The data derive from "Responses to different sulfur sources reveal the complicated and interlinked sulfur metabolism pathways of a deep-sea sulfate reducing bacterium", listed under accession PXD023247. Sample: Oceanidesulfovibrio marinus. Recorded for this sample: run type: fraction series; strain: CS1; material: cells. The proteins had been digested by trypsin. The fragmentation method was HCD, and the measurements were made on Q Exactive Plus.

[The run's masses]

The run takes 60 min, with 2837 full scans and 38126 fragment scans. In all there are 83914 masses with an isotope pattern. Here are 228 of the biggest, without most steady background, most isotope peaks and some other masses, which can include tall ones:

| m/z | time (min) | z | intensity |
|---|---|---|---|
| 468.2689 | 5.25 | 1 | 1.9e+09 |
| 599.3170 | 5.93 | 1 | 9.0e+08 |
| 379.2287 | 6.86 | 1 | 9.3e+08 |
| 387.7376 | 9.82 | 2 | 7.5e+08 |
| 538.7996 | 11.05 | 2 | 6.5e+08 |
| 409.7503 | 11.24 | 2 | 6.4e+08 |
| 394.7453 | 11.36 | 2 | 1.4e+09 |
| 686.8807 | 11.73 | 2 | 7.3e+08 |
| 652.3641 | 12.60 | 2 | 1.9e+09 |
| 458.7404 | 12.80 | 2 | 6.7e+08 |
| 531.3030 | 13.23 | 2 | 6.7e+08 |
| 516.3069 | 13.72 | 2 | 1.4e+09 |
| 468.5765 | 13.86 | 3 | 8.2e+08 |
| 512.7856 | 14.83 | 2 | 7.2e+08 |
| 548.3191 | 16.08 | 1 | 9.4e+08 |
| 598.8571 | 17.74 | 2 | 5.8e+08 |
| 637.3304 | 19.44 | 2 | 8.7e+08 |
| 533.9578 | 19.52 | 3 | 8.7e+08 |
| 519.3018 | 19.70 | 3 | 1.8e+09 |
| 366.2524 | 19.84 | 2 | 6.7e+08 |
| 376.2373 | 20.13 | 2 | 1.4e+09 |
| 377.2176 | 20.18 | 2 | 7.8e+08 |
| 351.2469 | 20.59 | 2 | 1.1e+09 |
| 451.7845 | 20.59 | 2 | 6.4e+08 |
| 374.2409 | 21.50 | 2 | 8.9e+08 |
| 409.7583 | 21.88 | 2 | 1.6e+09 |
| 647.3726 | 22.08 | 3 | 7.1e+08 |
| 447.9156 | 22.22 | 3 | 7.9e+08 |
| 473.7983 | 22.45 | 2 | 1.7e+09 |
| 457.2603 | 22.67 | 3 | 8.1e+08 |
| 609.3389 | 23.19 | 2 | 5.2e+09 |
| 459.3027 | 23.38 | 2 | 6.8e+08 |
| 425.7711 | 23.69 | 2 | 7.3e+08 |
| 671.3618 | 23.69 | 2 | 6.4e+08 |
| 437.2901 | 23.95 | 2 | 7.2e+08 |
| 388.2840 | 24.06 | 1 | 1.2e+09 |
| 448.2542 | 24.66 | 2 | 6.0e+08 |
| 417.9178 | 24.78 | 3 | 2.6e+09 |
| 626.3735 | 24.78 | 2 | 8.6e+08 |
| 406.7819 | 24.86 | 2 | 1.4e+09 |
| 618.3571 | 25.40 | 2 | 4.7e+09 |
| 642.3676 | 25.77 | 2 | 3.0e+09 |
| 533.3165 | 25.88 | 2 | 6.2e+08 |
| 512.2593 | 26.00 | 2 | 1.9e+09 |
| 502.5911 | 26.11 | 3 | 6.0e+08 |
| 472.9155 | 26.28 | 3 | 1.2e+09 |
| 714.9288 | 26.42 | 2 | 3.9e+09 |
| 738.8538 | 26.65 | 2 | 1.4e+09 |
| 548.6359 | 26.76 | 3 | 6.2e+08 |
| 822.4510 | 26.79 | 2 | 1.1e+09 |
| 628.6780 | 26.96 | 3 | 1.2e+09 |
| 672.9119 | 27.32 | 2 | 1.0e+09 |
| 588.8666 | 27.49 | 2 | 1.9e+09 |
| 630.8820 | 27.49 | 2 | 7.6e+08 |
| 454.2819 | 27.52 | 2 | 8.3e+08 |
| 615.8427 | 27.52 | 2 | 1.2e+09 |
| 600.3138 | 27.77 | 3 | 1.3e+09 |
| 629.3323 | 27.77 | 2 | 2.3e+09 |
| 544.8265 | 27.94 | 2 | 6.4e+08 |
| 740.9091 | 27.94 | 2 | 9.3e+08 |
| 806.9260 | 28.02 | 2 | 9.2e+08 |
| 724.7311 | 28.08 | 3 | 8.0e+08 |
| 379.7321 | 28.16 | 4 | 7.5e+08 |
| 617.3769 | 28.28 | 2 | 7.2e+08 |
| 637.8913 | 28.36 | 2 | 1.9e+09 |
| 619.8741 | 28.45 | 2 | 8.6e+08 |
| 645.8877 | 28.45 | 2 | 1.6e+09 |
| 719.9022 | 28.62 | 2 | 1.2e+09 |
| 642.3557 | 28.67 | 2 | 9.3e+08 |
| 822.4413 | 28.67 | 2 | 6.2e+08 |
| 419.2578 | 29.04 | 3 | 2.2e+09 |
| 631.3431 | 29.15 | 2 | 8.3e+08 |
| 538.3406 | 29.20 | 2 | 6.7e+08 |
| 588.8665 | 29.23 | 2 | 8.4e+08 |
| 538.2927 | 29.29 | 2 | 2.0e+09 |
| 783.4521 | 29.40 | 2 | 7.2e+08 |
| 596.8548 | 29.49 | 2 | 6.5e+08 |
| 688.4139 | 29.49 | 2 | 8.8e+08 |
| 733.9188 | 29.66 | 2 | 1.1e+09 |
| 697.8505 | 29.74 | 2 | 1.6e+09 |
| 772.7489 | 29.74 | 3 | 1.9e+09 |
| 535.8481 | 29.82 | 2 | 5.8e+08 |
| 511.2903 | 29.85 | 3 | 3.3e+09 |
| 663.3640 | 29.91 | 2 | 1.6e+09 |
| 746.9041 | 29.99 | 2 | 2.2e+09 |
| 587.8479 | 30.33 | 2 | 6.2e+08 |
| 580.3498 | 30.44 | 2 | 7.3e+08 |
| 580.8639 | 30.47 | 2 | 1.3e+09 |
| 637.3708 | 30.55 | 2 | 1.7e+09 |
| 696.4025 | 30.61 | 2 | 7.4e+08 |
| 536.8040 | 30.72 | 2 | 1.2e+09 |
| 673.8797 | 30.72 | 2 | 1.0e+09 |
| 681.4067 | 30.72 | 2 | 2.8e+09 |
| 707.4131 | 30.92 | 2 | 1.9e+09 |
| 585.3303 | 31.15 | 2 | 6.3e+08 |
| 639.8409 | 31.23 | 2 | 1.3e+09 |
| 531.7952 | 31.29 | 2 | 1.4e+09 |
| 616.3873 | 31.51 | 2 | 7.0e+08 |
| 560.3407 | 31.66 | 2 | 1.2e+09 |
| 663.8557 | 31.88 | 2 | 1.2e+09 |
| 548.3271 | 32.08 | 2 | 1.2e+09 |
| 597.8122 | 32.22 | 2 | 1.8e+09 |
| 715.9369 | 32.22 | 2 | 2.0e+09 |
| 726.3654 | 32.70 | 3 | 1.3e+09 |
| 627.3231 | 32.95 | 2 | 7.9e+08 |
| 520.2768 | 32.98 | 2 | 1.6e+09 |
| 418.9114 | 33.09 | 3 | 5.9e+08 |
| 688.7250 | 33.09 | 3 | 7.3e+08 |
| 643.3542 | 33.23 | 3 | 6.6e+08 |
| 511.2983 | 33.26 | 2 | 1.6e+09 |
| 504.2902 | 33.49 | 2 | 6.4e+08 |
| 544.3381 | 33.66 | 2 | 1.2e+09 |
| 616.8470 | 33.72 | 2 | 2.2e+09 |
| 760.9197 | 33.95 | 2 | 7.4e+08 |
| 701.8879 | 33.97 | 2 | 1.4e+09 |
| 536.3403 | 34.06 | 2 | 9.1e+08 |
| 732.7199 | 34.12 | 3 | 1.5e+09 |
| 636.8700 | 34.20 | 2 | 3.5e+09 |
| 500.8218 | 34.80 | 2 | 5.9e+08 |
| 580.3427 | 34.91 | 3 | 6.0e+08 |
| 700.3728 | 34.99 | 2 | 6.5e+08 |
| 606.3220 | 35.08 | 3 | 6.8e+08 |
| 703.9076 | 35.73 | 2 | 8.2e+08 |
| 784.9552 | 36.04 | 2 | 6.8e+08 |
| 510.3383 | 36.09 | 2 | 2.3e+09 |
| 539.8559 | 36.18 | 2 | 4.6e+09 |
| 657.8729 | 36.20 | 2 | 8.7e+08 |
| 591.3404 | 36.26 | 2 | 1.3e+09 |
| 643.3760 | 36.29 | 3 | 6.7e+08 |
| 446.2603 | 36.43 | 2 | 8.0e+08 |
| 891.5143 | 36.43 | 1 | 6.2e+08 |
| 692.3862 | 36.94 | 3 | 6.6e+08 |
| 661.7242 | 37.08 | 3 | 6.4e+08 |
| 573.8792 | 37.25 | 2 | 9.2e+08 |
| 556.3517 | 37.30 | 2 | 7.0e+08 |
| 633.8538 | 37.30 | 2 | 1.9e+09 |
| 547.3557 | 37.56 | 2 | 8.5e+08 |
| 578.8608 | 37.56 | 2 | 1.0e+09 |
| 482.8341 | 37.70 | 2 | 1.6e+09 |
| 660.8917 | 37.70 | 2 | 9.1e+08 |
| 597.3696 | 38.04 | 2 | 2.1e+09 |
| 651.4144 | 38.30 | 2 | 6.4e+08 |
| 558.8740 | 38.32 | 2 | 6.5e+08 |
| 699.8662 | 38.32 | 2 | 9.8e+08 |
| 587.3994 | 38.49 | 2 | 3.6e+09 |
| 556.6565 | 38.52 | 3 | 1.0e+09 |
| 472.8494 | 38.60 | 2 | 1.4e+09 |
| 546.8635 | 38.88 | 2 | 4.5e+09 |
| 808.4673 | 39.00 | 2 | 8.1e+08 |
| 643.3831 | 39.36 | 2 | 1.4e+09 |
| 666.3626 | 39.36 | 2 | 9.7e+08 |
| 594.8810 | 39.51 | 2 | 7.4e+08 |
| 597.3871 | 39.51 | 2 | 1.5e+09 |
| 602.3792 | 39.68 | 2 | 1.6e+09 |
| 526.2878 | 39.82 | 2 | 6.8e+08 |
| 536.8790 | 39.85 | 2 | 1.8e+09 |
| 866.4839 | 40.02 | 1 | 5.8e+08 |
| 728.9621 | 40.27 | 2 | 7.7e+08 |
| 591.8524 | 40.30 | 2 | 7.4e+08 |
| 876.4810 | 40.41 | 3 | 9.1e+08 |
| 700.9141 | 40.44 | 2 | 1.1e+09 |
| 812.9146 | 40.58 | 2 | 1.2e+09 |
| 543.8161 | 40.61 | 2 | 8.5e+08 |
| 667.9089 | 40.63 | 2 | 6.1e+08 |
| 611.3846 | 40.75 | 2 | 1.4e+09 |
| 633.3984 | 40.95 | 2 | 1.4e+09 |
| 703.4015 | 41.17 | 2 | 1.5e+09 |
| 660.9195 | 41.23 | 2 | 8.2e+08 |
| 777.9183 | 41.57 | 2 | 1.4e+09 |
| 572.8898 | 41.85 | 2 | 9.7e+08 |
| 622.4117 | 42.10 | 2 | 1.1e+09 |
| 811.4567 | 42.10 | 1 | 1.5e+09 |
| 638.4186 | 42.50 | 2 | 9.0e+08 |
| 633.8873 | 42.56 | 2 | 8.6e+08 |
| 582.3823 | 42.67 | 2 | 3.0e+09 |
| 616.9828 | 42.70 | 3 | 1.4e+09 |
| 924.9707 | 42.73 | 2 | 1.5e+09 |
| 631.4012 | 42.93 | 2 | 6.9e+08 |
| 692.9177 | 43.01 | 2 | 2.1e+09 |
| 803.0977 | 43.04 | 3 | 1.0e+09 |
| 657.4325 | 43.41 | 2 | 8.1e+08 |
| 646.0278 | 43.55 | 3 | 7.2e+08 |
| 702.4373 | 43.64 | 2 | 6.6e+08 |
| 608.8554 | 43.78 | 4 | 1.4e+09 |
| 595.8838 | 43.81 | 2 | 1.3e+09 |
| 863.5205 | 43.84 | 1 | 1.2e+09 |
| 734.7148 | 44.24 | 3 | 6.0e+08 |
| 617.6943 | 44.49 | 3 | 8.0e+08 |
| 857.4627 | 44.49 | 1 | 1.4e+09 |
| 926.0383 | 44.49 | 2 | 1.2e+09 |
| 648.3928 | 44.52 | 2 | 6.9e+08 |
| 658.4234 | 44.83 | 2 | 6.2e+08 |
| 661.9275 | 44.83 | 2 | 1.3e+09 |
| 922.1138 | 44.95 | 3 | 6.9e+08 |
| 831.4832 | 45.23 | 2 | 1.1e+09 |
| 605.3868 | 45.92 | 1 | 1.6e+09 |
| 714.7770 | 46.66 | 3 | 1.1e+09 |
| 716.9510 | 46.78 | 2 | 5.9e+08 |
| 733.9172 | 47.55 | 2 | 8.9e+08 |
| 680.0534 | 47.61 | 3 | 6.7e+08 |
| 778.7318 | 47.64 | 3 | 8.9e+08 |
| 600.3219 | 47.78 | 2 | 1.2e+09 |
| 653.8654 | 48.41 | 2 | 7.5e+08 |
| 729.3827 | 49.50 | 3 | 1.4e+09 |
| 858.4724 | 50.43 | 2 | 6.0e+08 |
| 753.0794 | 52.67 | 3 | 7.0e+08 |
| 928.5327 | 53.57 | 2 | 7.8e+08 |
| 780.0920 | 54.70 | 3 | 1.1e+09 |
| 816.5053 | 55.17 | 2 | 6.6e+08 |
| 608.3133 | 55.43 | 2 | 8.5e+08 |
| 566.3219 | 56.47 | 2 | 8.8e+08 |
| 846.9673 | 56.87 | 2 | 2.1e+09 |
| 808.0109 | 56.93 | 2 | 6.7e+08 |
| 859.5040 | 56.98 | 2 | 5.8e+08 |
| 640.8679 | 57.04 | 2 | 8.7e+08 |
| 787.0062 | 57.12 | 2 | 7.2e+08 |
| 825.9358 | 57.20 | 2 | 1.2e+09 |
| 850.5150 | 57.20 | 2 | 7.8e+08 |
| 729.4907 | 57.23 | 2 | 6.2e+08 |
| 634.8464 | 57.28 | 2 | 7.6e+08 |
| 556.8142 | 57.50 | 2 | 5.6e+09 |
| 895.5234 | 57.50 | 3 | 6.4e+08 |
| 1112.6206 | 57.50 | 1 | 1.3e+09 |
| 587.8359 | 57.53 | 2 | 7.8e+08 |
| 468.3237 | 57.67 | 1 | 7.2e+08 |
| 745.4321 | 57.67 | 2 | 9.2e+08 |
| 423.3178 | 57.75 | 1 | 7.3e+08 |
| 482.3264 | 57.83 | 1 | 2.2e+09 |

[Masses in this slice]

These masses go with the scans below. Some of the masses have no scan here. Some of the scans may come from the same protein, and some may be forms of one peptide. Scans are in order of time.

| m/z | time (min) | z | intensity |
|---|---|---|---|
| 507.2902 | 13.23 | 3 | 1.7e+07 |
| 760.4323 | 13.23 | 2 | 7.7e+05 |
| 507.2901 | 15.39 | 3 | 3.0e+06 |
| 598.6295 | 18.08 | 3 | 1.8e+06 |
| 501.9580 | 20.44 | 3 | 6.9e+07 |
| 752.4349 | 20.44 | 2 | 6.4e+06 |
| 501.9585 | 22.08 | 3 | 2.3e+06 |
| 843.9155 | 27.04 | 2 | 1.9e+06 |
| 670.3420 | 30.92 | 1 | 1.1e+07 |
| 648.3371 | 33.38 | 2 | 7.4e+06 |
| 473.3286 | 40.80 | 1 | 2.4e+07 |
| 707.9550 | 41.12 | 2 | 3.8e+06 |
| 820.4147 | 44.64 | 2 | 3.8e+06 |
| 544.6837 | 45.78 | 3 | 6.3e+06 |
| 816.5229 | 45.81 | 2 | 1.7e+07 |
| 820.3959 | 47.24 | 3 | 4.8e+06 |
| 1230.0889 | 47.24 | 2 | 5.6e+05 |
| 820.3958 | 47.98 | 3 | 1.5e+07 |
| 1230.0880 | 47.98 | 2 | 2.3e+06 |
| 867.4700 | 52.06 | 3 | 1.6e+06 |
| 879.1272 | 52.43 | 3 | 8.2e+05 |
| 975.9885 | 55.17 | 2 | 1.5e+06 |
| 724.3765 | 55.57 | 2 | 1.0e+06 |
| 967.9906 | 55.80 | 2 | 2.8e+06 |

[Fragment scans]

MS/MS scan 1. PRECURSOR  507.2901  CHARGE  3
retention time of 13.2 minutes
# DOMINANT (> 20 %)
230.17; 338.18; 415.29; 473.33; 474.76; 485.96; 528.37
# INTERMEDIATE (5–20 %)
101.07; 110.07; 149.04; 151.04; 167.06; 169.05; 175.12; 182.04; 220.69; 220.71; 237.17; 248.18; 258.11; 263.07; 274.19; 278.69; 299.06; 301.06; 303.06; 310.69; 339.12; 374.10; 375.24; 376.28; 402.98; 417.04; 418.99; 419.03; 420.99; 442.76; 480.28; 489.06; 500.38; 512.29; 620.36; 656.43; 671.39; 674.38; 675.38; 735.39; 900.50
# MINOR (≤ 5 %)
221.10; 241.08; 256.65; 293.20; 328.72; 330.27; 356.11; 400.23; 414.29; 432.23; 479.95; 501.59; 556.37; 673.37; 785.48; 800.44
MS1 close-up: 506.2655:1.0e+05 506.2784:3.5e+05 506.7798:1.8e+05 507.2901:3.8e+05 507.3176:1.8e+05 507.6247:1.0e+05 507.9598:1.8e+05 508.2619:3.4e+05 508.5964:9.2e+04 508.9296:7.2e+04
Peaks accounted for:
376.28 y1+
473.33 y2+
237.17 y2++
620.36 y3+
310.69 y3++
735.39 y4+
415.29 b2+
528.37 b3+
656.43 b4+
328.72 b4++
785.48 b5+
900.50 b6+
556.37 y3-CH4SO+
278.69 y3-CH4SO++
671.39 y4-CH4SO+
800.44 y5-CH4SO+
330.27 a1+
500.38 a3+
485.96 precursor-CH4SO+++
101.07 Imm-Q
230.17 whole tag
Matches:
  K[TMT6plex]GLQEDM[Oxidation]PK[TMT6plex], fairly high, 85%
Source protein: Glycine betaine ABC transporter substrate-binding protein (DQK91_03140, A0A6P1ZJF1)

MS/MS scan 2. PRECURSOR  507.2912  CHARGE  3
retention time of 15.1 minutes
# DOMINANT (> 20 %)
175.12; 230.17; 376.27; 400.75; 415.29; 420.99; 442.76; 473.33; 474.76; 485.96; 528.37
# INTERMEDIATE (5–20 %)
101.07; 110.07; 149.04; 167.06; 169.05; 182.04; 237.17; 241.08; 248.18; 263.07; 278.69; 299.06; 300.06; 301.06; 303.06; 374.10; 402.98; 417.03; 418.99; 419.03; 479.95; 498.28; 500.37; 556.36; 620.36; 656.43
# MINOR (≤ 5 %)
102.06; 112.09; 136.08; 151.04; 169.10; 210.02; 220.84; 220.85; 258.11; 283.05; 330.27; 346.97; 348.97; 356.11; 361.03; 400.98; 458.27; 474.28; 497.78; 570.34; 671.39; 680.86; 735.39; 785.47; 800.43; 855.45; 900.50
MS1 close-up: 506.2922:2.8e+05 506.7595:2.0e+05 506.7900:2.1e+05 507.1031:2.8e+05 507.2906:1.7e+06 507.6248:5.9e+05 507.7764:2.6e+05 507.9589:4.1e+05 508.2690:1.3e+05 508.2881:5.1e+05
The same precursor as scan 1, but 2 min later. Shared peaks include that scan's b4+, b5+, b6+, y1+, y2+, y2++, y3+ and y4+.
Peaks accounted for:
376.27 y1+
473.33 y2+
237.17 y2++
620.36 y3+
735.39 y4+
415.29 b2+
528.37 b3+
656.43 b4+
785.47 b5+
900.50 b6+
556.36 y3-CH4SO+
671.39 y4-CH4SO+
800.43 y5-CH4SO+
330.27 a1+
500.37 a3+
485.96 precursor-CH4SO+++
101.07 Imm-Q
102.06 Imm-E
230.17 whole tag
Matches:
  K[TMT6plex]GLQEDM[Oxidation]PK[TMT6plex], fairly high, 90%
Source protein: Glycine betaine ABC transporter substrate-binding protein (DQK91_03140, A0A6P1ZJF1)

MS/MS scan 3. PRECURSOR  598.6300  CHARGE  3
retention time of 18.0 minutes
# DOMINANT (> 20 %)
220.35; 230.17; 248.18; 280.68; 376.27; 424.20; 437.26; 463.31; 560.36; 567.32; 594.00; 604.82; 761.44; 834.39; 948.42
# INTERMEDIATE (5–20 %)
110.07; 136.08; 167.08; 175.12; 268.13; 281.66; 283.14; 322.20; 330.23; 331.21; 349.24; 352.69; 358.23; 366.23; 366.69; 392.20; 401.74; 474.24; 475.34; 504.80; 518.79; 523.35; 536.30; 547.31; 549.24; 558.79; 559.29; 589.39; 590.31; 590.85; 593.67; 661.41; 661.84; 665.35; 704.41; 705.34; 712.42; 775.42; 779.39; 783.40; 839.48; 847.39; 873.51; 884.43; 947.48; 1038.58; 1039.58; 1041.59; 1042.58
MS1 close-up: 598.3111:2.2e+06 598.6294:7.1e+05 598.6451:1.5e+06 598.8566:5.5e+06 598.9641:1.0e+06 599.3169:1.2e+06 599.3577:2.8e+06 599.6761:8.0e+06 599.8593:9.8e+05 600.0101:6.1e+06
Peaks accounted for:
376.27 y1+
536.30 y2+
665.35 y3+
779.39 y4+
947.48 y6+
474.24 y6++
366.69 b4++
847.39 b5+
424.20 b5++
783.40 b5-CH4SO+
349.24 a1+
567.32 a3+
283.14 int. PAN
110.07 Imm-H
230.17 whole tag
Matches:
  [TMT6plex]-FM[Oxidation]AHDPANEC[Carbamidomethyl]K[TMT6plex], high, 99%
Source protein: Small ribosomal subunit protein uS17 (rpsQ, A0A6P1ZH15)
Apparently also in the isolation window: [TMT6plex]-M[Oxidation]NVDENPSTPSK[TMT6plex], 3+, precursor 598.31. Ions: y2+ 463.31, y3+ 560.36, b3+ 590.31, y4+ 661.41, b4+ 705.34, b5+ 834.39, b6+ 948.42

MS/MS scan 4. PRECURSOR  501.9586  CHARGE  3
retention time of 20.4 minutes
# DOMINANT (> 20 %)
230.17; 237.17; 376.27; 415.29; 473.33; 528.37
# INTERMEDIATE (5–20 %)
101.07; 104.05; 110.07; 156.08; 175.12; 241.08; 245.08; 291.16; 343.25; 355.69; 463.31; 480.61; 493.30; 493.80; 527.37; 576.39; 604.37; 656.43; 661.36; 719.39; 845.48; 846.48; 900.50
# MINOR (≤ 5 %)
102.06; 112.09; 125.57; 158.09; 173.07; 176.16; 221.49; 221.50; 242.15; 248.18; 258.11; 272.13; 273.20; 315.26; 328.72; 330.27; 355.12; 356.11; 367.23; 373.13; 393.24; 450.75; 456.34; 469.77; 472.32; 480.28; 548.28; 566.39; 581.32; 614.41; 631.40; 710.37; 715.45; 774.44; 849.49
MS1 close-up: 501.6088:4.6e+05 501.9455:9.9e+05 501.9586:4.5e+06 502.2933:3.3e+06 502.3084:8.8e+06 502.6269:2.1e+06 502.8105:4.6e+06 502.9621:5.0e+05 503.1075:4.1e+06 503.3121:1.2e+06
Against scan 1, the neutral mass is about 15.99 Da lighter. The peaks in common include scan 1's b2+, b3+, b4+, b4++, b6+, y1+, y2+ and y2++. Shifted by that mass: that scan's y3+ to 604.37, y4+ to 719.39.
Peaks accounted for:
376.27 y1+
473.33 y2+
237.17 y2++
604.37 y3+
719.39 y4+
415.29 b2+
528.37 b3+
656.43 b4+
328.72 b4++
393.24 b5++
900.50 b6+
450.75 b6++
330.27 a1+
242.15 int. LQ
245.08 int. ED
258.11 int. QE
355.12 int. QED-H2O
373.13 int. QED
101.07 Imm-Q
102.06 Imm-E
104.05 Imm-M
230.17 whole tag
Matches:
  K[TMT6plex]GLQEDMPK[TMT6plex], fairly high, 90%
Source protein: Glycine betaine ABC transporter substrate-binding protein (DQK91_03140, A0A6P1ZJF1)

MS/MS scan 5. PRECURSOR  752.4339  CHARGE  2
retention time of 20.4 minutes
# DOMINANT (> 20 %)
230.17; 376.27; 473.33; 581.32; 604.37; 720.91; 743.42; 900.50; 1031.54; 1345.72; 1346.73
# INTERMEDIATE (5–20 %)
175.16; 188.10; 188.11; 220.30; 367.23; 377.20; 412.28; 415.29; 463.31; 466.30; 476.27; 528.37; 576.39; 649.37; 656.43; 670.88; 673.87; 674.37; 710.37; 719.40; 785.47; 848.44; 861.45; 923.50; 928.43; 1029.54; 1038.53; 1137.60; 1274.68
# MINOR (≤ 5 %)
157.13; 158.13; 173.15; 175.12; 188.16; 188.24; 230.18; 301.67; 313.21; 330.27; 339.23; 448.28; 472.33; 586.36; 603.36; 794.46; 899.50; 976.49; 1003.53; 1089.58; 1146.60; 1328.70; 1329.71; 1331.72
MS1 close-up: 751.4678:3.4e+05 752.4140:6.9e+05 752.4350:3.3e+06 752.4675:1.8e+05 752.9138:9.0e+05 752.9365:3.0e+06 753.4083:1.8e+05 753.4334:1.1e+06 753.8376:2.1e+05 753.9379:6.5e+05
Same neutral mass as scan 4, at another charge and at about the same time. The peaks in common include that scan's b2+, b3+, b4+, b6+, y1+, y2+, y3+ and y4+.
Peaks accounted for:
376.27 y1+
473.33 y2+
604.37 y3+
719.40 y4+
848.44 y5+
976.49 y6+
1089.58 y7+
1146.60 y8+
415.29 b2+
528.37 b3+
656.43 b4+
785.47 b5+
900.50 b6+
1031.54 b7+
586.36 y3-H2O+
330.27 a1+
743.42 precursor-H2O++
230.17 whole tag
Matches:
  K[TMT6plex]GLQEDMPK[TMT6plex], fairly high, 90%
  [TMT6plex]-KGLQEDMPK[TMT6plex], very low, 10%
Source protein: Glycine betaine ABC transporter substrate-binding protein (DQK91_03140, A0A6P1ZJF1)

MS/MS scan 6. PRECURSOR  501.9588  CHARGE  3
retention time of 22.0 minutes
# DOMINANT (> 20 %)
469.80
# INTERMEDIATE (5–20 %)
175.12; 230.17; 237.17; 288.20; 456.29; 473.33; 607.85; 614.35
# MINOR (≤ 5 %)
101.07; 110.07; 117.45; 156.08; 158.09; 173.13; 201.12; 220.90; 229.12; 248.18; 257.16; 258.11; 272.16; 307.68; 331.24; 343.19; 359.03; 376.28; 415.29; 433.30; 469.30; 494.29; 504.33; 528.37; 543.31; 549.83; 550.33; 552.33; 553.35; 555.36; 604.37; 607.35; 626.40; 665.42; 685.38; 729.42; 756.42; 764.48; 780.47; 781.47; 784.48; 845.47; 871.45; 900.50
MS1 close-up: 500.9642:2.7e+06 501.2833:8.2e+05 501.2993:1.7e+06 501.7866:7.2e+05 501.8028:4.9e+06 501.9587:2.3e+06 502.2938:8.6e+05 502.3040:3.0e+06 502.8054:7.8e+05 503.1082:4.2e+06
The same precursor as scan 4, but 2 min later. Recurring here: that scan's b2+, b3+, b6+, y1+, y2+, y2++ and y3+.
Peaks accounted for:
376.28 y1+
473.33 y2+
237.17 y2++
604.37 y3+
415.29 b2+
528.37 b3+
900.50 b6+
101.07 Imm-Q
230.17 whole tag
Matches:
  K[TMT6plex]GLQEDMPK[TMT6plex], medium, 70%
Source protein: Glycine betaine ABC transporter substrate-binding protein (DQK91_03140, A0A6P1ZJF1), if the peptide is right

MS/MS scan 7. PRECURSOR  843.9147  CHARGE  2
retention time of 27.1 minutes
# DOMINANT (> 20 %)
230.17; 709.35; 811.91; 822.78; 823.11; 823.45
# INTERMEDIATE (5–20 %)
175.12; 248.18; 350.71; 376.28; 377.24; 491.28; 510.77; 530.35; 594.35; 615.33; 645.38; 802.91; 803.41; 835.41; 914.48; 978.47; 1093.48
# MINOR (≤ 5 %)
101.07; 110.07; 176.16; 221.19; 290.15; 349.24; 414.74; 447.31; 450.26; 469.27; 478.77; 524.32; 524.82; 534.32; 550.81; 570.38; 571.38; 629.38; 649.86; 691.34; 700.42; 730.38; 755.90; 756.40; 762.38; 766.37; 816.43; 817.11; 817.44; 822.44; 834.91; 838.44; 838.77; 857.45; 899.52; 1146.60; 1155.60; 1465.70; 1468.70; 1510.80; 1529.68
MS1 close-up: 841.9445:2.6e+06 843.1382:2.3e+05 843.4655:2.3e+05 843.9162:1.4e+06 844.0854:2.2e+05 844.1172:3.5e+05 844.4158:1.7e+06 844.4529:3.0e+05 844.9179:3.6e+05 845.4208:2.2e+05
Peaks accounted for:
376.28 y1+
447.31 y2+
594.35 y3+
377.24 b1+
491.28 b2+
709.35 b3+
766.37 b4+
1093.48 b7+
530.35 y3-CH4SO+
645.38 y4-CH4SO+
857.45 y6-CH4SO+
914.48 y7-CH4SO+
691.34 b3-H2O+
349.24 a1+
811.91 precursor-CH4SO++
834.91 precursor-H2O++
835.41 precursor-NH3++
230.17 whole tag
Matches:
  [TMT6plex]-FNW[Dioxidation]GPDDM[Oxidation]AK[TMT6plex], fairly high, 90%
Source protein: Glycine betaine ABC transporter substrate-binding protein (DQK91_03140, A0A6P1ZJF1)

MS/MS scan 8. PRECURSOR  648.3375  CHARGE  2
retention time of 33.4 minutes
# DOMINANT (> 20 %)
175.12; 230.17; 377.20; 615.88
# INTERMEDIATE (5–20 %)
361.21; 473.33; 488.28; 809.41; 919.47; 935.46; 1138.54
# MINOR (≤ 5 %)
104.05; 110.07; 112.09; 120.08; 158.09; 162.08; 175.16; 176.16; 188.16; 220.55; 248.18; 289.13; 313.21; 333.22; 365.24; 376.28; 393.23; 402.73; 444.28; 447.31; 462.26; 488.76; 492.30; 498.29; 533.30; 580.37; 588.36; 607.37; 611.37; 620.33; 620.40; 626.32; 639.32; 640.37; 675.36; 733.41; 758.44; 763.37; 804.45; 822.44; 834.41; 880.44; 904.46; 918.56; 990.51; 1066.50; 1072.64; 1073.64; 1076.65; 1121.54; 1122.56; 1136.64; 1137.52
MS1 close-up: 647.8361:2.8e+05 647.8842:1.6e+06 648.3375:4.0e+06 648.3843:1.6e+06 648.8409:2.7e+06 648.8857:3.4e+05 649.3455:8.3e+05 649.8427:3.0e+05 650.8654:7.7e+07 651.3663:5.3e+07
Peaks accounted for:
175.12 y1+
377.20 y3+
763.37 y7+
834.41 y8+
935.46 y9+
361.21 b1+
462.26 b2+
533.30 b3+
620.33 b4+
733.41 b5+
804.45 b6+
919.47 b7+
990.51 b8+
158.09 y1-NH3+
289.13 y2-NH3+
333.22 a1+
639.32 precursor-H2O++
104.05 Imm-M
112.09 Imm-R-NH3
230.17 whole tag
Matches:
  [TMT6plex]-MTASLADAMR, high, 99%
Source protein: Glycine betaine ABC transporter substrate-binding protein (DQK91_03140, A0A6P1ZJF1)

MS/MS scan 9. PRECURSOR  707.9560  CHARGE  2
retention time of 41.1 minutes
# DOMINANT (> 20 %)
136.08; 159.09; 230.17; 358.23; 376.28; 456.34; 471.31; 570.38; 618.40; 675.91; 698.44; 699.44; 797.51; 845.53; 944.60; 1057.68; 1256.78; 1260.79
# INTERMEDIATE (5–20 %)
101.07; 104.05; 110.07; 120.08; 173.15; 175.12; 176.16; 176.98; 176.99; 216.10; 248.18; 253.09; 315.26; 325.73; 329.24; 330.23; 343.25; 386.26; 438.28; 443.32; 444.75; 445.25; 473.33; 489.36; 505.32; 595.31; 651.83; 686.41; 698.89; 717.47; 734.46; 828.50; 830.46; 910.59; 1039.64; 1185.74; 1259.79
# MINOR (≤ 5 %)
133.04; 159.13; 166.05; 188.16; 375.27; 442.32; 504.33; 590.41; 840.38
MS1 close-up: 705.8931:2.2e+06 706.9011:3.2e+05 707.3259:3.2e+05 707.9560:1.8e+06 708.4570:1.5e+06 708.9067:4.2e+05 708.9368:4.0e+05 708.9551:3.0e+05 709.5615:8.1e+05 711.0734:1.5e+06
Peaks accounted for:
376.28 y1+
505.32 y2+
618.40 y3+
717.47 y4+
845.53 y5+
944.60 y6+
1057.68 y7+
358.23 b1+
471.31 b2+
570.38 b3+
698.44 b4+
797.51 b5+
910.59 b6+
1039.64 b7+
828.50 y5-NH3+
330.23 a1+
443.32 a2+
699.44 precursor-NH3++
101.07 Imm-Q
230.17 whole tag
Matches:
  [TMT6plex]-QLVQVLEK[TMT6plex], high, 99%
Source protein: Small ribosomal subunit protein uS17 (rpsQ, A0A6P1ZH15)

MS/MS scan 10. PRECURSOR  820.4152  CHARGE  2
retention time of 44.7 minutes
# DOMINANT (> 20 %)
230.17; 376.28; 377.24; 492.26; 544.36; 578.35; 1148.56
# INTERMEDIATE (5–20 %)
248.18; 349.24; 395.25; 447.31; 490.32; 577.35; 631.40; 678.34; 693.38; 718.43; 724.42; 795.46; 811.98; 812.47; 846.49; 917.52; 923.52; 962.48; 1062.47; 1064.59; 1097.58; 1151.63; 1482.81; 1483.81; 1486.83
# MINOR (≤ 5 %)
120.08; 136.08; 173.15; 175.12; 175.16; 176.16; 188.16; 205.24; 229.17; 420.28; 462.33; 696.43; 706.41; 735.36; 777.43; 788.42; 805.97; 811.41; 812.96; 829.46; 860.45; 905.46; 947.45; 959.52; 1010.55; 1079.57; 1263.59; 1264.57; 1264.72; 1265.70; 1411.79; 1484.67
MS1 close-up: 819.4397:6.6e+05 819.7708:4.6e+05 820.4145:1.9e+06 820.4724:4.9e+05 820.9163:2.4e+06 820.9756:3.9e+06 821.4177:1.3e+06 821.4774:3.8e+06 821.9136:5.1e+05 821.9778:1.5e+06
Compared with scan 7, the neutral mass is about 47.00 Da lighter. Recurring here: that scan's b1+, y1+ and y2+.
Peaks accounted for:
376.28 y1+
447.31 y2+
578.35 y3+
693.38 y4+
905.46 y6+
962.48 y7+
1148.56 y8+
1263.59 y9+
377.24 b1+
492.26 b2+
678.34 b3+
735.36 b4+
947.45 b6+
1062.47 b7+
349.24 a1+
811.41 precursor-H2O++
120.08 Imm-F
230.17 whole tag
Matches:
  [TMT6plex]-FN[Deamidated]WGPDDMAK[TMT6plex], high, 99%
Source protein: Glycine betaine ABC transporter substrate-binding protein (DQK91_03140, A0A6P1ZJF1)

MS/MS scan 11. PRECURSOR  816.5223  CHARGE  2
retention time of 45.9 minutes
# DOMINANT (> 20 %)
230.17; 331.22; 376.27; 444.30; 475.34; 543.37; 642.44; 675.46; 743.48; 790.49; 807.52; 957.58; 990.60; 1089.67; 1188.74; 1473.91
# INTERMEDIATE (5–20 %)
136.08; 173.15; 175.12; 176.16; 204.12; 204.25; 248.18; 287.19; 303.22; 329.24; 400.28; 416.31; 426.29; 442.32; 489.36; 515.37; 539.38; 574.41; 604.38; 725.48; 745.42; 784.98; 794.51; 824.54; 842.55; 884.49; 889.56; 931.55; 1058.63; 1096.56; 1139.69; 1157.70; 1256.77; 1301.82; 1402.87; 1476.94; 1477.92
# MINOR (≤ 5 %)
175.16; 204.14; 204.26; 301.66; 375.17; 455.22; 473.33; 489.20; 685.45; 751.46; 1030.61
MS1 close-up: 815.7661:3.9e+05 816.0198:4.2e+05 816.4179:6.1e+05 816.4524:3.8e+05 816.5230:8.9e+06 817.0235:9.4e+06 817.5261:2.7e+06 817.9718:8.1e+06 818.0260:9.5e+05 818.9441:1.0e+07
Peaks accounted for:
376.27 y1+
475.34 y2+
574.41 y3+
675.46 y4+
790.49 y5+
889.56 y6+
990.60 y7+
1089.67 y8+
1188.74 y9+
1301.82 y10+
331.22 b1+
444.30 b2+
543.37 b3+
642.44 b4+
743.48 b5+
842.55 b6+
957.58 b7+
1058.63 b8+
1157.70 b9+
1256.77 b10+
426.29 b2-H2O+
725.48 b5-H2O+
824.54 b6-H2O+
1139.69 b9-H2O+
303.22 a1+
416.31 a2+
515.37 a3+
807.52 precursor-H2O++
230.17 whole tag
Matches:
  [TMT6plex]-TIVVTVDTVVK[TMT6plex], high, 99%
Source protein: Small ribosomal subunit protein uS17 (rpsQ, A0A6P1ZH15)

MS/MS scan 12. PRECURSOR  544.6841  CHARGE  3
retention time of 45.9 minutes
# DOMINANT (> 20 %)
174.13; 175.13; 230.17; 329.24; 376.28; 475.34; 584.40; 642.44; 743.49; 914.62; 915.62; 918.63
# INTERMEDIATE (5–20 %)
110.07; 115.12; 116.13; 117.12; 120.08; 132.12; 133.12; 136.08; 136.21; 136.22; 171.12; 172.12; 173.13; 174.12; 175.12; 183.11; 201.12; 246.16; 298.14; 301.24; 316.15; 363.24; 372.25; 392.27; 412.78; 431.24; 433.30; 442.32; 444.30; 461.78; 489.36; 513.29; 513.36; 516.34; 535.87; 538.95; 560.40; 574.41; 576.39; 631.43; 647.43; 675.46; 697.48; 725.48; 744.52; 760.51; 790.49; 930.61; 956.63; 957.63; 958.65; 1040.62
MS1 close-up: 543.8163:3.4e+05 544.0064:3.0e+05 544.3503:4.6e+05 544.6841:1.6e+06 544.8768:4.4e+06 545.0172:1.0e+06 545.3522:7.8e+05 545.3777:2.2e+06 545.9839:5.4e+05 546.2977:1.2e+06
Same neutral mass as scan 11, in a different charge state and at about the same time. Shared peaks include scan 11's b2+, b4+, b5+, y1+, y2+, y3+, y4+ and y5+.
Peaks accounted for:
376.28 y1+
475.34 y2+
574.41 y3+
675.46 y4+
790.49 y5+
444.30 b2+
642.44 b4+
743.49 b5+
725.48 b5-H2O+
1040.62 b8-H2O+
298.14 int. TVD-H2O
316.15 int. TVD
230.17 whole tag
Matches:
  [TMT6plex]-TIVVTVDTVVK[TMT6plex], high, 99%
Source protein: Small ribosomal subunit protein uS17 (rpsQ, A0A6P1ZH15)

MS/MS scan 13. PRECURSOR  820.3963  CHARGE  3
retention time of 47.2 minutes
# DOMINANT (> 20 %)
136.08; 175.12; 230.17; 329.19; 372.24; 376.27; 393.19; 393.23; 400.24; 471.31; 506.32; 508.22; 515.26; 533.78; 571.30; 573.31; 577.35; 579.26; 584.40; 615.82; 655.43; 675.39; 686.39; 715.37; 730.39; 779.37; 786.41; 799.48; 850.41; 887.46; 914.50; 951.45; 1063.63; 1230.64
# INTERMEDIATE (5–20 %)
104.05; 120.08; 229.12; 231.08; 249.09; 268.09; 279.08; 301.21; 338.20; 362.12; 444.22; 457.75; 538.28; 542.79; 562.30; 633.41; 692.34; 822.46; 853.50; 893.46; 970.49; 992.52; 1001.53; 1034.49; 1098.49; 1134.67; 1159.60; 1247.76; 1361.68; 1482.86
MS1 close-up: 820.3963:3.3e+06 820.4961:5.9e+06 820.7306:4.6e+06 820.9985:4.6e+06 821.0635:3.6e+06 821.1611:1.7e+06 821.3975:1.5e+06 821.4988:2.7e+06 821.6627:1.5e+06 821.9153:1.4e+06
Peaks accounted for:
175.12 y1+
393.19 y3+
508.22 y4+
579.26 y5+
692.34 y6+
779.37 y7+
850.41 y8+
951.45 y9+
1098.49 y10+
573.31 b3+
686.39 b4+
799.48 b5+
914.50 b6+
1001.53 b7+
1159.60 b9+
1230.64 b10+
1361.68 b11+
329.19 y3-CH4SO+
444.22 y4-CH4SO+
515.26 y5-CH4SO+
715.37 y7-CH4SO+
786.41 y8-CH4SO+
887.46 y9-CH4SO+
1034.49 y10-CH4SO+
104.05 Imm-M
230.17 whole tag
Matches:
  [TMT6plex]-DLDLIDSTGAMM[Oxidation]TASLADAM[Oxidation]R, high, 98%
Source protein: Glycine betaine ABC transporter substrate-binding protein (DQK91_03140, A0A6P1ZJF1)
Apparently also in the isolation window: [TMT6plex]-YLAPLGYGSIK[TMT6plex], 2+, precursor 820.50. Ions: y1+ 376.27, b2+ 506.32, b3+ 577.35, y4+ 633.41, y6+ 853.50, y8+ 1063.63, y9+ 1134.67, y10+ 1247.76

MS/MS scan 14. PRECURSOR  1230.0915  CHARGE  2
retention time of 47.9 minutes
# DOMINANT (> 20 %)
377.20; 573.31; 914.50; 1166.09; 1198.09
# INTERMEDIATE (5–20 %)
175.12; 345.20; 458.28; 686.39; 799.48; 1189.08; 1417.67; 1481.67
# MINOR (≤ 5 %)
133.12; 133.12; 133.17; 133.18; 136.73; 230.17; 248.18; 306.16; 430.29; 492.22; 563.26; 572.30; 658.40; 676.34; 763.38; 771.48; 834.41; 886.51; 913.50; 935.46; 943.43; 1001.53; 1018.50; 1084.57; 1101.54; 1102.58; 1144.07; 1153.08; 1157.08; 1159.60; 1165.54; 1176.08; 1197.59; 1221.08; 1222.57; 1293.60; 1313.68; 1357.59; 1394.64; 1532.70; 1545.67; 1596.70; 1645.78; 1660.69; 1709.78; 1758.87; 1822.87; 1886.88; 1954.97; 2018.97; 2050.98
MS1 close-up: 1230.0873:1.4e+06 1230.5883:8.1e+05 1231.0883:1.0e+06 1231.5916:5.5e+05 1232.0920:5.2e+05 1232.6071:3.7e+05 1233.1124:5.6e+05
Same neutral mass as scan 13, at another charge. A modification may sit on another residue here, which would move the fragments between the two sites. The peaks in common include scan 13's b3+, b4+, b5+, b6+, b7+, b9+ and y1+.
Peaks accounted for:
175.12 y1+
306.16 y2+
377.20 y3+
492.22 y4+
563.26 y5+
676.34 y6+
763.38 y7+
834.41 y8+
935.46 y9+
1357.59 y13+
1545.67 y15+
1660.69 y16+
345.20 b1+
458.28 b2+
573.31 b3+
686.39 b4+
799.48 b5+
914.50 b6+
1001.53 b7+
1102.58 b8+
1159.60 b9+
1018.50 y10-CH4SO+
1293.60 y13-CH4SO+
1394.64 y14-CH4SO+
1481.67 y15-CH4SO+
1596.70 y16-CH4SO+
1709.78 y17-CH4SO+
1822.87 y18-CH4SO+
2050.98 y20-CH4SO+
1084.57 b8-H2O+
1313.68 b11-CH4SO+
2018.97 b18-CH4SO+
430.29 a2+
658.40 a4+
771.48 a5+
886.51 a6+
1198.09 precursor-CH4SO++
1221.08 precursor-H2O++
230.17 whole tag
Matches:
  [TMT6plex]-DLDLIDSTGAM[Oxidation]M[Oxidation]TASLADAMR, high, 99%
Source protein: Glycine betaine ABC transporter substrate-binding protein (DQK91_03140, A0A6P1ZJF1)

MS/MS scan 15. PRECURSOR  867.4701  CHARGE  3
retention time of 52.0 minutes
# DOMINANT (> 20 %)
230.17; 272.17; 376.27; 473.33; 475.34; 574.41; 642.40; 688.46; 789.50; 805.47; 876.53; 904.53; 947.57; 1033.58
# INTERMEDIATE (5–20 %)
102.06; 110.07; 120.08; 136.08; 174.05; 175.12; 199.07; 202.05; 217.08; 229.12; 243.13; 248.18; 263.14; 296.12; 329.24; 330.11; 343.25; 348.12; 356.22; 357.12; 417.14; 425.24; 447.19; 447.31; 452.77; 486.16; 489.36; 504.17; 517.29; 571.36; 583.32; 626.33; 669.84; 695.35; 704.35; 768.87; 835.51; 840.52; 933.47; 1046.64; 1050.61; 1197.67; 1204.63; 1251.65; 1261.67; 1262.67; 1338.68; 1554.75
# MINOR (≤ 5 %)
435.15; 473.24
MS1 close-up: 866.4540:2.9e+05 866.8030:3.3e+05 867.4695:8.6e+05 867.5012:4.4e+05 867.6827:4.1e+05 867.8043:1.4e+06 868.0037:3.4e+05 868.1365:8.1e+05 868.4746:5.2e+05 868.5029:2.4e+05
Peaks accounted for:
376.27 y1+
475.34 y2+
574.41 y3+
688.46 y4+
789.50 y5+
876.53 y6+
947.57 y7+
1046.64 y8+
329.24 b1+
571.36 b3+
642.40 b4+
805.47 b5+
904.53 b6+
1033.58 b7+
1251.65 b8+
1338.68 b9+
1554.75 b11+
199.07 int. SE-H2O
217.08 int. SE
229.12 int. VE
243.13 int. EL
263.14 int. YV
330.11 int. EW[Dioxidation]-H2O
348.12 int. EW[Dioxidation]
417.14 int. EW[Dioxidation]S-H2O
435.15 int. EW[Dioxidation]S
447.19 int. VEW[Dioxidation]
102.06 Imm-E
136.08 Imm-Y
230.17 whole tag
Matches:
  [TMT6plex]-VELAYVEW[Dioxidation]SSEVASTNVVK[TMT6plex], fairly high, 90%
Source protein: Glycine betaine ABC transporter substrate-binding protein (DQK91_03140, A0A6P1ZJF1)

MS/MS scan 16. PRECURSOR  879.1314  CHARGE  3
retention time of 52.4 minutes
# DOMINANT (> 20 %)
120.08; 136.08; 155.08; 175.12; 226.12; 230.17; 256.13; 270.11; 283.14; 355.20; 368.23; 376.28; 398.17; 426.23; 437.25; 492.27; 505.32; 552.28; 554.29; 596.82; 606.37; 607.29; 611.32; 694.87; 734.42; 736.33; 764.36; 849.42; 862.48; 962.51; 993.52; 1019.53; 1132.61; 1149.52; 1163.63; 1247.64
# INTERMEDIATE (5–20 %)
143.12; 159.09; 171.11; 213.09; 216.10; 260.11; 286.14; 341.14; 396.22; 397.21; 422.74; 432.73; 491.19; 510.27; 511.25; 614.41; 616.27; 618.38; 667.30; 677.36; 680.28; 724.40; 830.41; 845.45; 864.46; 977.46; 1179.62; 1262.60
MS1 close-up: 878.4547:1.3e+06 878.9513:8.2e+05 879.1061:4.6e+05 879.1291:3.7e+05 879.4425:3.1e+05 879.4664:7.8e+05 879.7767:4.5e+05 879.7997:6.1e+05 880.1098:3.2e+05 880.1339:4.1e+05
Peaks accounted for:
376.28 y1+
505.32 y2+
606.37 y3+
734.42 y4+
862.48 y5+
993.52 y6+
1163.63 y8+
694.87 y11++
492.27 b2+
607.29 b3+
736.33 b4+
849.42 b5+
962.51 b6+
1019.53 b7+
1132.61 b8+
1247.64 b9+
845.45 y5-NH3+
422.74 y5-H2O++
143.12 int. IG-CO
155.08 int. PG
171.11 int. IG
213.09 int. DP
226.12 int. PGA
260.11 int. MQ
270.11 int. DPG
283.14 int. PGAG
286.14 int. GID
341.14 int. DPGA
396.22 int. PGAGI
120.08 Imm-F
230.17 whole tag
Matches:
  [TMT6plex]-FDN[Deamidated]EIIGIDPGAGIMQQTEK[TMT6plex], high, 99%
Source protein: Glycine betaine ABC transporter substrate-binding protein (DQK91_03140, A0A6P1ZJF1)

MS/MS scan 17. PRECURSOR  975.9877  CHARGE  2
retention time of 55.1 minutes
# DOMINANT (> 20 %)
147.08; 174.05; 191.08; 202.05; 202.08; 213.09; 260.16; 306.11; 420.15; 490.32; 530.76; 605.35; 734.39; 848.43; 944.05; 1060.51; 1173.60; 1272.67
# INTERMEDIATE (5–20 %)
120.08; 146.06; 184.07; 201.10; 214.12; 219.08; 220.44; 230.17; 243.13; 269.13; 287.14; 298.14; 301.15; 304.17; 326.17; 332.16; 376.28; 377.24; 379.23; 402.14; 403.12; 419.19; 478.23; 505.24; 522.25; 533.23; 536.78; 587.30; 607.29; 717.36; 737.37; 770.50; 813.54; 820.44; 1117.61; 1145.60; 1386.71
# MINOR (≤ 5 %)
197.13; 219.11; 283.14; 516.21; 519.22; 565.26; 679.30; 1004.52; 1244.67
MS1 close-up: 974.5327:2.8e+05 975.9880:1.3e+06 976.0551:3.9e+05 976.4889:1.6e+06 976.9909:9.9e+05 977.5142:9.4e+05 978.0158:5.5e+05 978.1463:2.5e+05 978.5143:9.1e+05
Peaks accounted for:
147.08 y1+
260.16 y2+
478.23 y3+
565.26 y4+
679.30 y5+
377.24 b1+
490.32 b2+
605.35 b3+
734.39 b4+
848.43 b5+
1060.51 b7+
1173.60 b8+
1272.67 b9+
1386.71 b10+
243.13 y2-NH3+
820.44 a5+
1145.60 a8+
1244.67 a9+
184.07 int. NS-H2O
202.08 int. NS
213.09 int. PD
214.12 int. VN
283.14 int. VNS-H2O
301.15 int. VNS
304.17 int. W[Dioxidation]L-CO
306.11 int. SW[Dioxidation]
326.17 int. PDL
332.16 int. W[Dioxidation]L
402.14 int. NSW[Dioxidation]-H2O
419.19 int. SW[Dioxidation]L
420.15 int. NSW[Dioxidation]
519.22 int. VNSW[Dioxidation]
533.23 int. NSW[Dioxidation]L
120.08 Imm-F
230.17 whole tag
Matches:
  [TMT6plex]-FIDENPDLVNSW[Dioxidation]LQ, fairly high, 90%
Source protein: Glycine betaine ABC transporter substrate-binding protein (DQK91_03140, A0A6P1ZJF1)

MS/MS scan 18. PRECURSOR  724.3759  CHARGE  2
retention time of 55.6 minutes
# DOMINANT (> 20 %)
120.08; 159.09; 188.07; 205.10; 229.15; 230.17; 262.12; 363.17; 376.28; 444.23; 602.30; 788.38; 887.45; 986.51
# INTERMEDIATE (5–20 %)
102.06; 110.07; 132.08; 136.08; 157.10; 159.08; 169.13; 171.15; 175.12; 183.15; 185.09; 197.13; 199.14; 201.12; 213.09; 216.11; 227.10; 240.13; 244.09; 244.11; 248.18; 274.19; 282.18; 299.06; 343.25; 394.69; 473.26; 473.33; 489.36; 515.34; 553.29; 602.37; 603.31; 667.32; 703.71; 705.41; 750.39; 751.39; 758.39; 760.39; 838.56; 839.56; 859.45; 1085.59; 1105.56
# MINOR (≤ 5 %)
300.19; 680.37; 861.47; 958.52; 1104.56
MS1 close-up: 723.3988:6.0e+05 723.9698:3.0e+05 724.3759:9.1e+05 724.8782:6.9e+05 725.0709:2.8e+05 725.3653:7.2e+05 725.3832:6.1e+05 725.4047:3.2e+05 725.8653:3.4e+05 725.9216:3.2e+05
Peaks accounted for:
205.10 y1+
262.12 y2+
363.17 y3+
473.26 b2+
602.30 b3+
788.38 b4+
887.45 b5+
986.51 b6+
1085.59 b7+
244.11 y2-H2O+
444.23 y4-H2O+
760.39 a4+
859.45 a5+
958.52 a6+
159.08 int. TG
171.15 int. VV-CO
199.14 int. VV
201.12 int. VT
282.18 int. VVT-H2O
300.19 int. VVT
102.06 Imm-E
159.09 Imm-W
230.17 whole tag
Matches:
  [TMT6plex]-NEEWVVVTGW, high, 99%
Source protein: Glycine betaine ABC transporter substrate-binding protein (DQK91_03140, A0A6P1ZJF1)

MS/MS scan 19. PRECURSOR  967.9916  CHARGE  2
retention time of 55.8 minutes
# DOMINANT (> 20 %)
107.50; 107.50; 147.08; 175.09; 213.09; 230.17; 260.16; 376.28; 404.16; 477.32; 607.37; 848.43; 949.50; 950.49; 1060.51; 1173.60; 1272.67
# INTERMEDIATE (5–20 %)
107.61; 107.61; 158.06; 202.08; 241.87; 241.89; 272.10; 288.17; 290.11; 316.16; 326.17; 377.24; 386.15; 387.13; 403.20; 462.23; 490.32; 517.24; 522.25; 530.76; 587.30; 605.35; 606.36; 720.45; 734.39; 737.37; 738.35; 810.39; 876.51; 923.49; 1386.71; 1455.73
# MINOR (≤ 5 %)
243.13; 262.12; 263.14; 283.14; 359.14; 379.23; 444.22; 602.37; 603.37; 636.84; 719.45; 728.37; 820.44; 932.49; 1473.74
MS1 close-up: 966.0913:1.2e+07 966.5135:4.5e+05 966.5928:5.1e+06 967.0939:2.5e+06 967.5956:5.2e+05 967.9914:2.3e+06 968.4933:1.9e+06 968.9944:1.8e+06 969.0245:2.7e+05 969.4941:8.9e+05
Compared with scan 17, the neutral mass is about 15.99 Da lighter. Recurring here: scan 17's b4+, b5+, b7+, b8+, b9+, b10+, y1+ and y2+. Moved by the same mass: scan 17's y3+ to 462.23.
Peaks accounted for:
147.08 y1+
260.16 y2+
462.23 y3+
377.24 b1+
490.32 b2+
605.35 b3+
734.39 b4+
848.43 b5+
1060.51 b7+
1173.60 b8+
1272.67 b9+
1386.71 b10+
1473.74 b11+
243.13 y2-NH3+
444.22 y3-H2O+
1455.73 b11-H2O+
820.44 a5+
326.17 int. PDL
386.15 int. NSW[Oxidation]-H2O
403.20 int. SW[Oxidation]L
404.16 int. NSW[Oxidation]
517.24 int. NSW[Oxidation]L
230.17 whole tag
Matches:
  [TMT6plex]-FIDENPDLVNSW[Oxidation]LQ, fairly high, 90%
Source protein: Glycine betaine ABC transporter substrate-binding protein (DQK91_03140, A0A6P1ZJF1)

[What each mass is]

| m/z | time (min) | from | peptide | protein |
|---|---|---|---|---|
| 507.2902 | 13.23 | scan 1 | K[TMT6plex]GLQEDM[Oxidation]PK[TMT6plex] | Glycine betaine ABC transporter substrate-binding protein (A0A6P1ZJF1) |
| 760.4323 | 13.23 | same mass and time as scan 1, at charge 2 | K[TMT6plex]GLQEDM[Oxidation]PK[TMT6plex] | Glycine betaine ABC transporter substrate-binding protein (A0A6P1ZJF1) |
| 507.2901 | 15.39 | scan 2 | K[TMT6plex]GLQEDM[Oxidation]PK[TMT6plex] | Glycine betaine ABC transporter substrate-binding protein (A0A6P1ZJF1) |
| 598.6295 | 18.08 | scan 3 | [TMT6plex]-FM[Oxidation]AHDPANEC[Carbamidomethyl]K[TMT6plex] | rpsQ |
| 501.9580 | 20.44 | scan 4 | K[TMT6plex]GLQEDMPK[TMT6plex] | Glycine betaine ABC transporter substrate-binding protein (A0A6P1ZJF1) |
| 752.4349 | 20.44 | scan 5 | K[TMT6plex]GLQEDMPK[TMT6plex] (site uncertain) | Glycine betaine ABC transporter substrate-binding protein (A0A6P1ZJF1) |
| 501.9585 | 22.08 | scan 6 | K[TMT6plex]GLQEDMPK[TMT6plex] (uncertain) | Glycine betaine ABC transporter substrate-binding protein (A0A6P1ZJF1), if the peptide is right |
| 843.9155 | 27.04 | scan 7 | [TMT6plex]-FNW[Dioxidation]GPDDM[Oxidation]AK[TMT6plex] | Glycine betaine ABC transporter substrate-binding protein (A0A6P1ZJF1) |
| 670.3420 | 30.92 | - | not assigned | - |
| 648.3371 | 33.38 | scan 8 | [TMT6plex]-MTASLADAMR | Glycine betaine ABC transporter substrate-binding protein (A0A6P1ZJF1) |
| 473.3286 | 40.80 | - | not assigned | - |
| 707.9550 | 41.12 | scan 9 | [TMT6plex]-QLVQVLEK[TMT6plex] | rpsQ |
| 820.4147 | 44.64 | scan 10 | [TMT6plex]-FN[Deamidated]WGPDDMAK[TMT6plex] | Glycine betaine ABC transporter substrate-binding protein (A0A6P1ZJF1) |
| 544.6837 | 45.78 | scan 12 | [TMT6plex]-TIVVTVDTVVK[TMT6plex] | rpsQ |
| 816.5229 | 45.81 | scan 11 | [TMT6plex]-TIVVTVDTVVK[TMT6plex] | rpsQ |
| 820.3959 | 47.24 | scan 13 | [TMT6plex]-DLDLIDSTGAMM[Oxidation]TASLADAM[Oxidation]R | Glycine betaine ABC transporter substrate-binding protein (A0A6P1ZJF1) |
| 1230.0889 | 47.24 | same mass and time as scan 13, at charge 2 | [TMT6plex]-DLDLIDSTGAMM[Oxidation]TASLADAM[Oxidation]R | Glycine betaine ABC transporter substrate-binding protein (A0A6P1ZJF1) |
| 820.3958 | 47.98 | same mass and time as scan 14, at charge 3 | [TMT6plex]-DLDLIDSTGAM[Oxidation]M[Oxidation]TASLADAMR | Glycine betaine ABC transporter substrate-binding protein (A0A6P1ZJF1) |
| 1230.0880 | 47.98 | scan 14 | [TMT6plex]-DLDLIDSTGAM[Oxidation]M[Oxidation]TASLADAMR | Glycine betaine ABC transporter substrate-binding protein (A0A6P1ZJF1) |
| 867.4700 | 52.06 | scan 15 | [TMT6plex]-VELAYVEW[Dioxidation]SSEVASTNVVK[TMT6plex] | Glycine betaine ABC transporter substrate-binding protein (A0A6P1ZJF1) |
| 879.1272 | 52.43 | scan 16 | [TMT6plex]-FDN[Deamidated]EIIGIDPGAGIMQQTEK[TMT6plex] | Glycine betaine ABC transporter substrate-binding protein (A0A6P1ZJF1) |
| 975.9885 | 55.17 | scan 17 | [TMT6plex]-FIDENPDLVNSW[Dioxidation]LQ | Glycine betaine ABC transporter substrate-binding protein (A0A6P1ZJF1) |
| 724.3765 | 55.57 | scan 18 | [TMT6plex]-NEEWVVVTGW | Glycine betaine ABC transporter substrate-binding protein (A0A6P1ZJF1) |
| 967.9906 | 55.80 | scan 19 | [TMT6plex]-FIDENPDLVNSW[Oxidation]LQ | Glycine betaine ABC transporter substrate-binding protein (A0A6P1ZJF1) |

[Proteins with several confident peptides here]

- Scans 1, 2, 4, 5, 7, 8, 10, 13, 14, 15, 16, 17, 18 and 19: 8 peptides of Glycine betaine ABC transporter substrate-binding protein (DQK91_03140, A0A6P1ZJF1). These scans cover residues 29-47, 134-153, 162-192, 227-235, 243-252 and 270-283 of its 283 residues. Scan 6 may belong here too.
- Scans 3, 9, 11 and 12: 3 peptides of Small ribosomal subunit protein uS17 (rpsQ, A0A6P1ZH15). These scans cover residues 24-34, 48-58 and 78-85 of its 87 residues.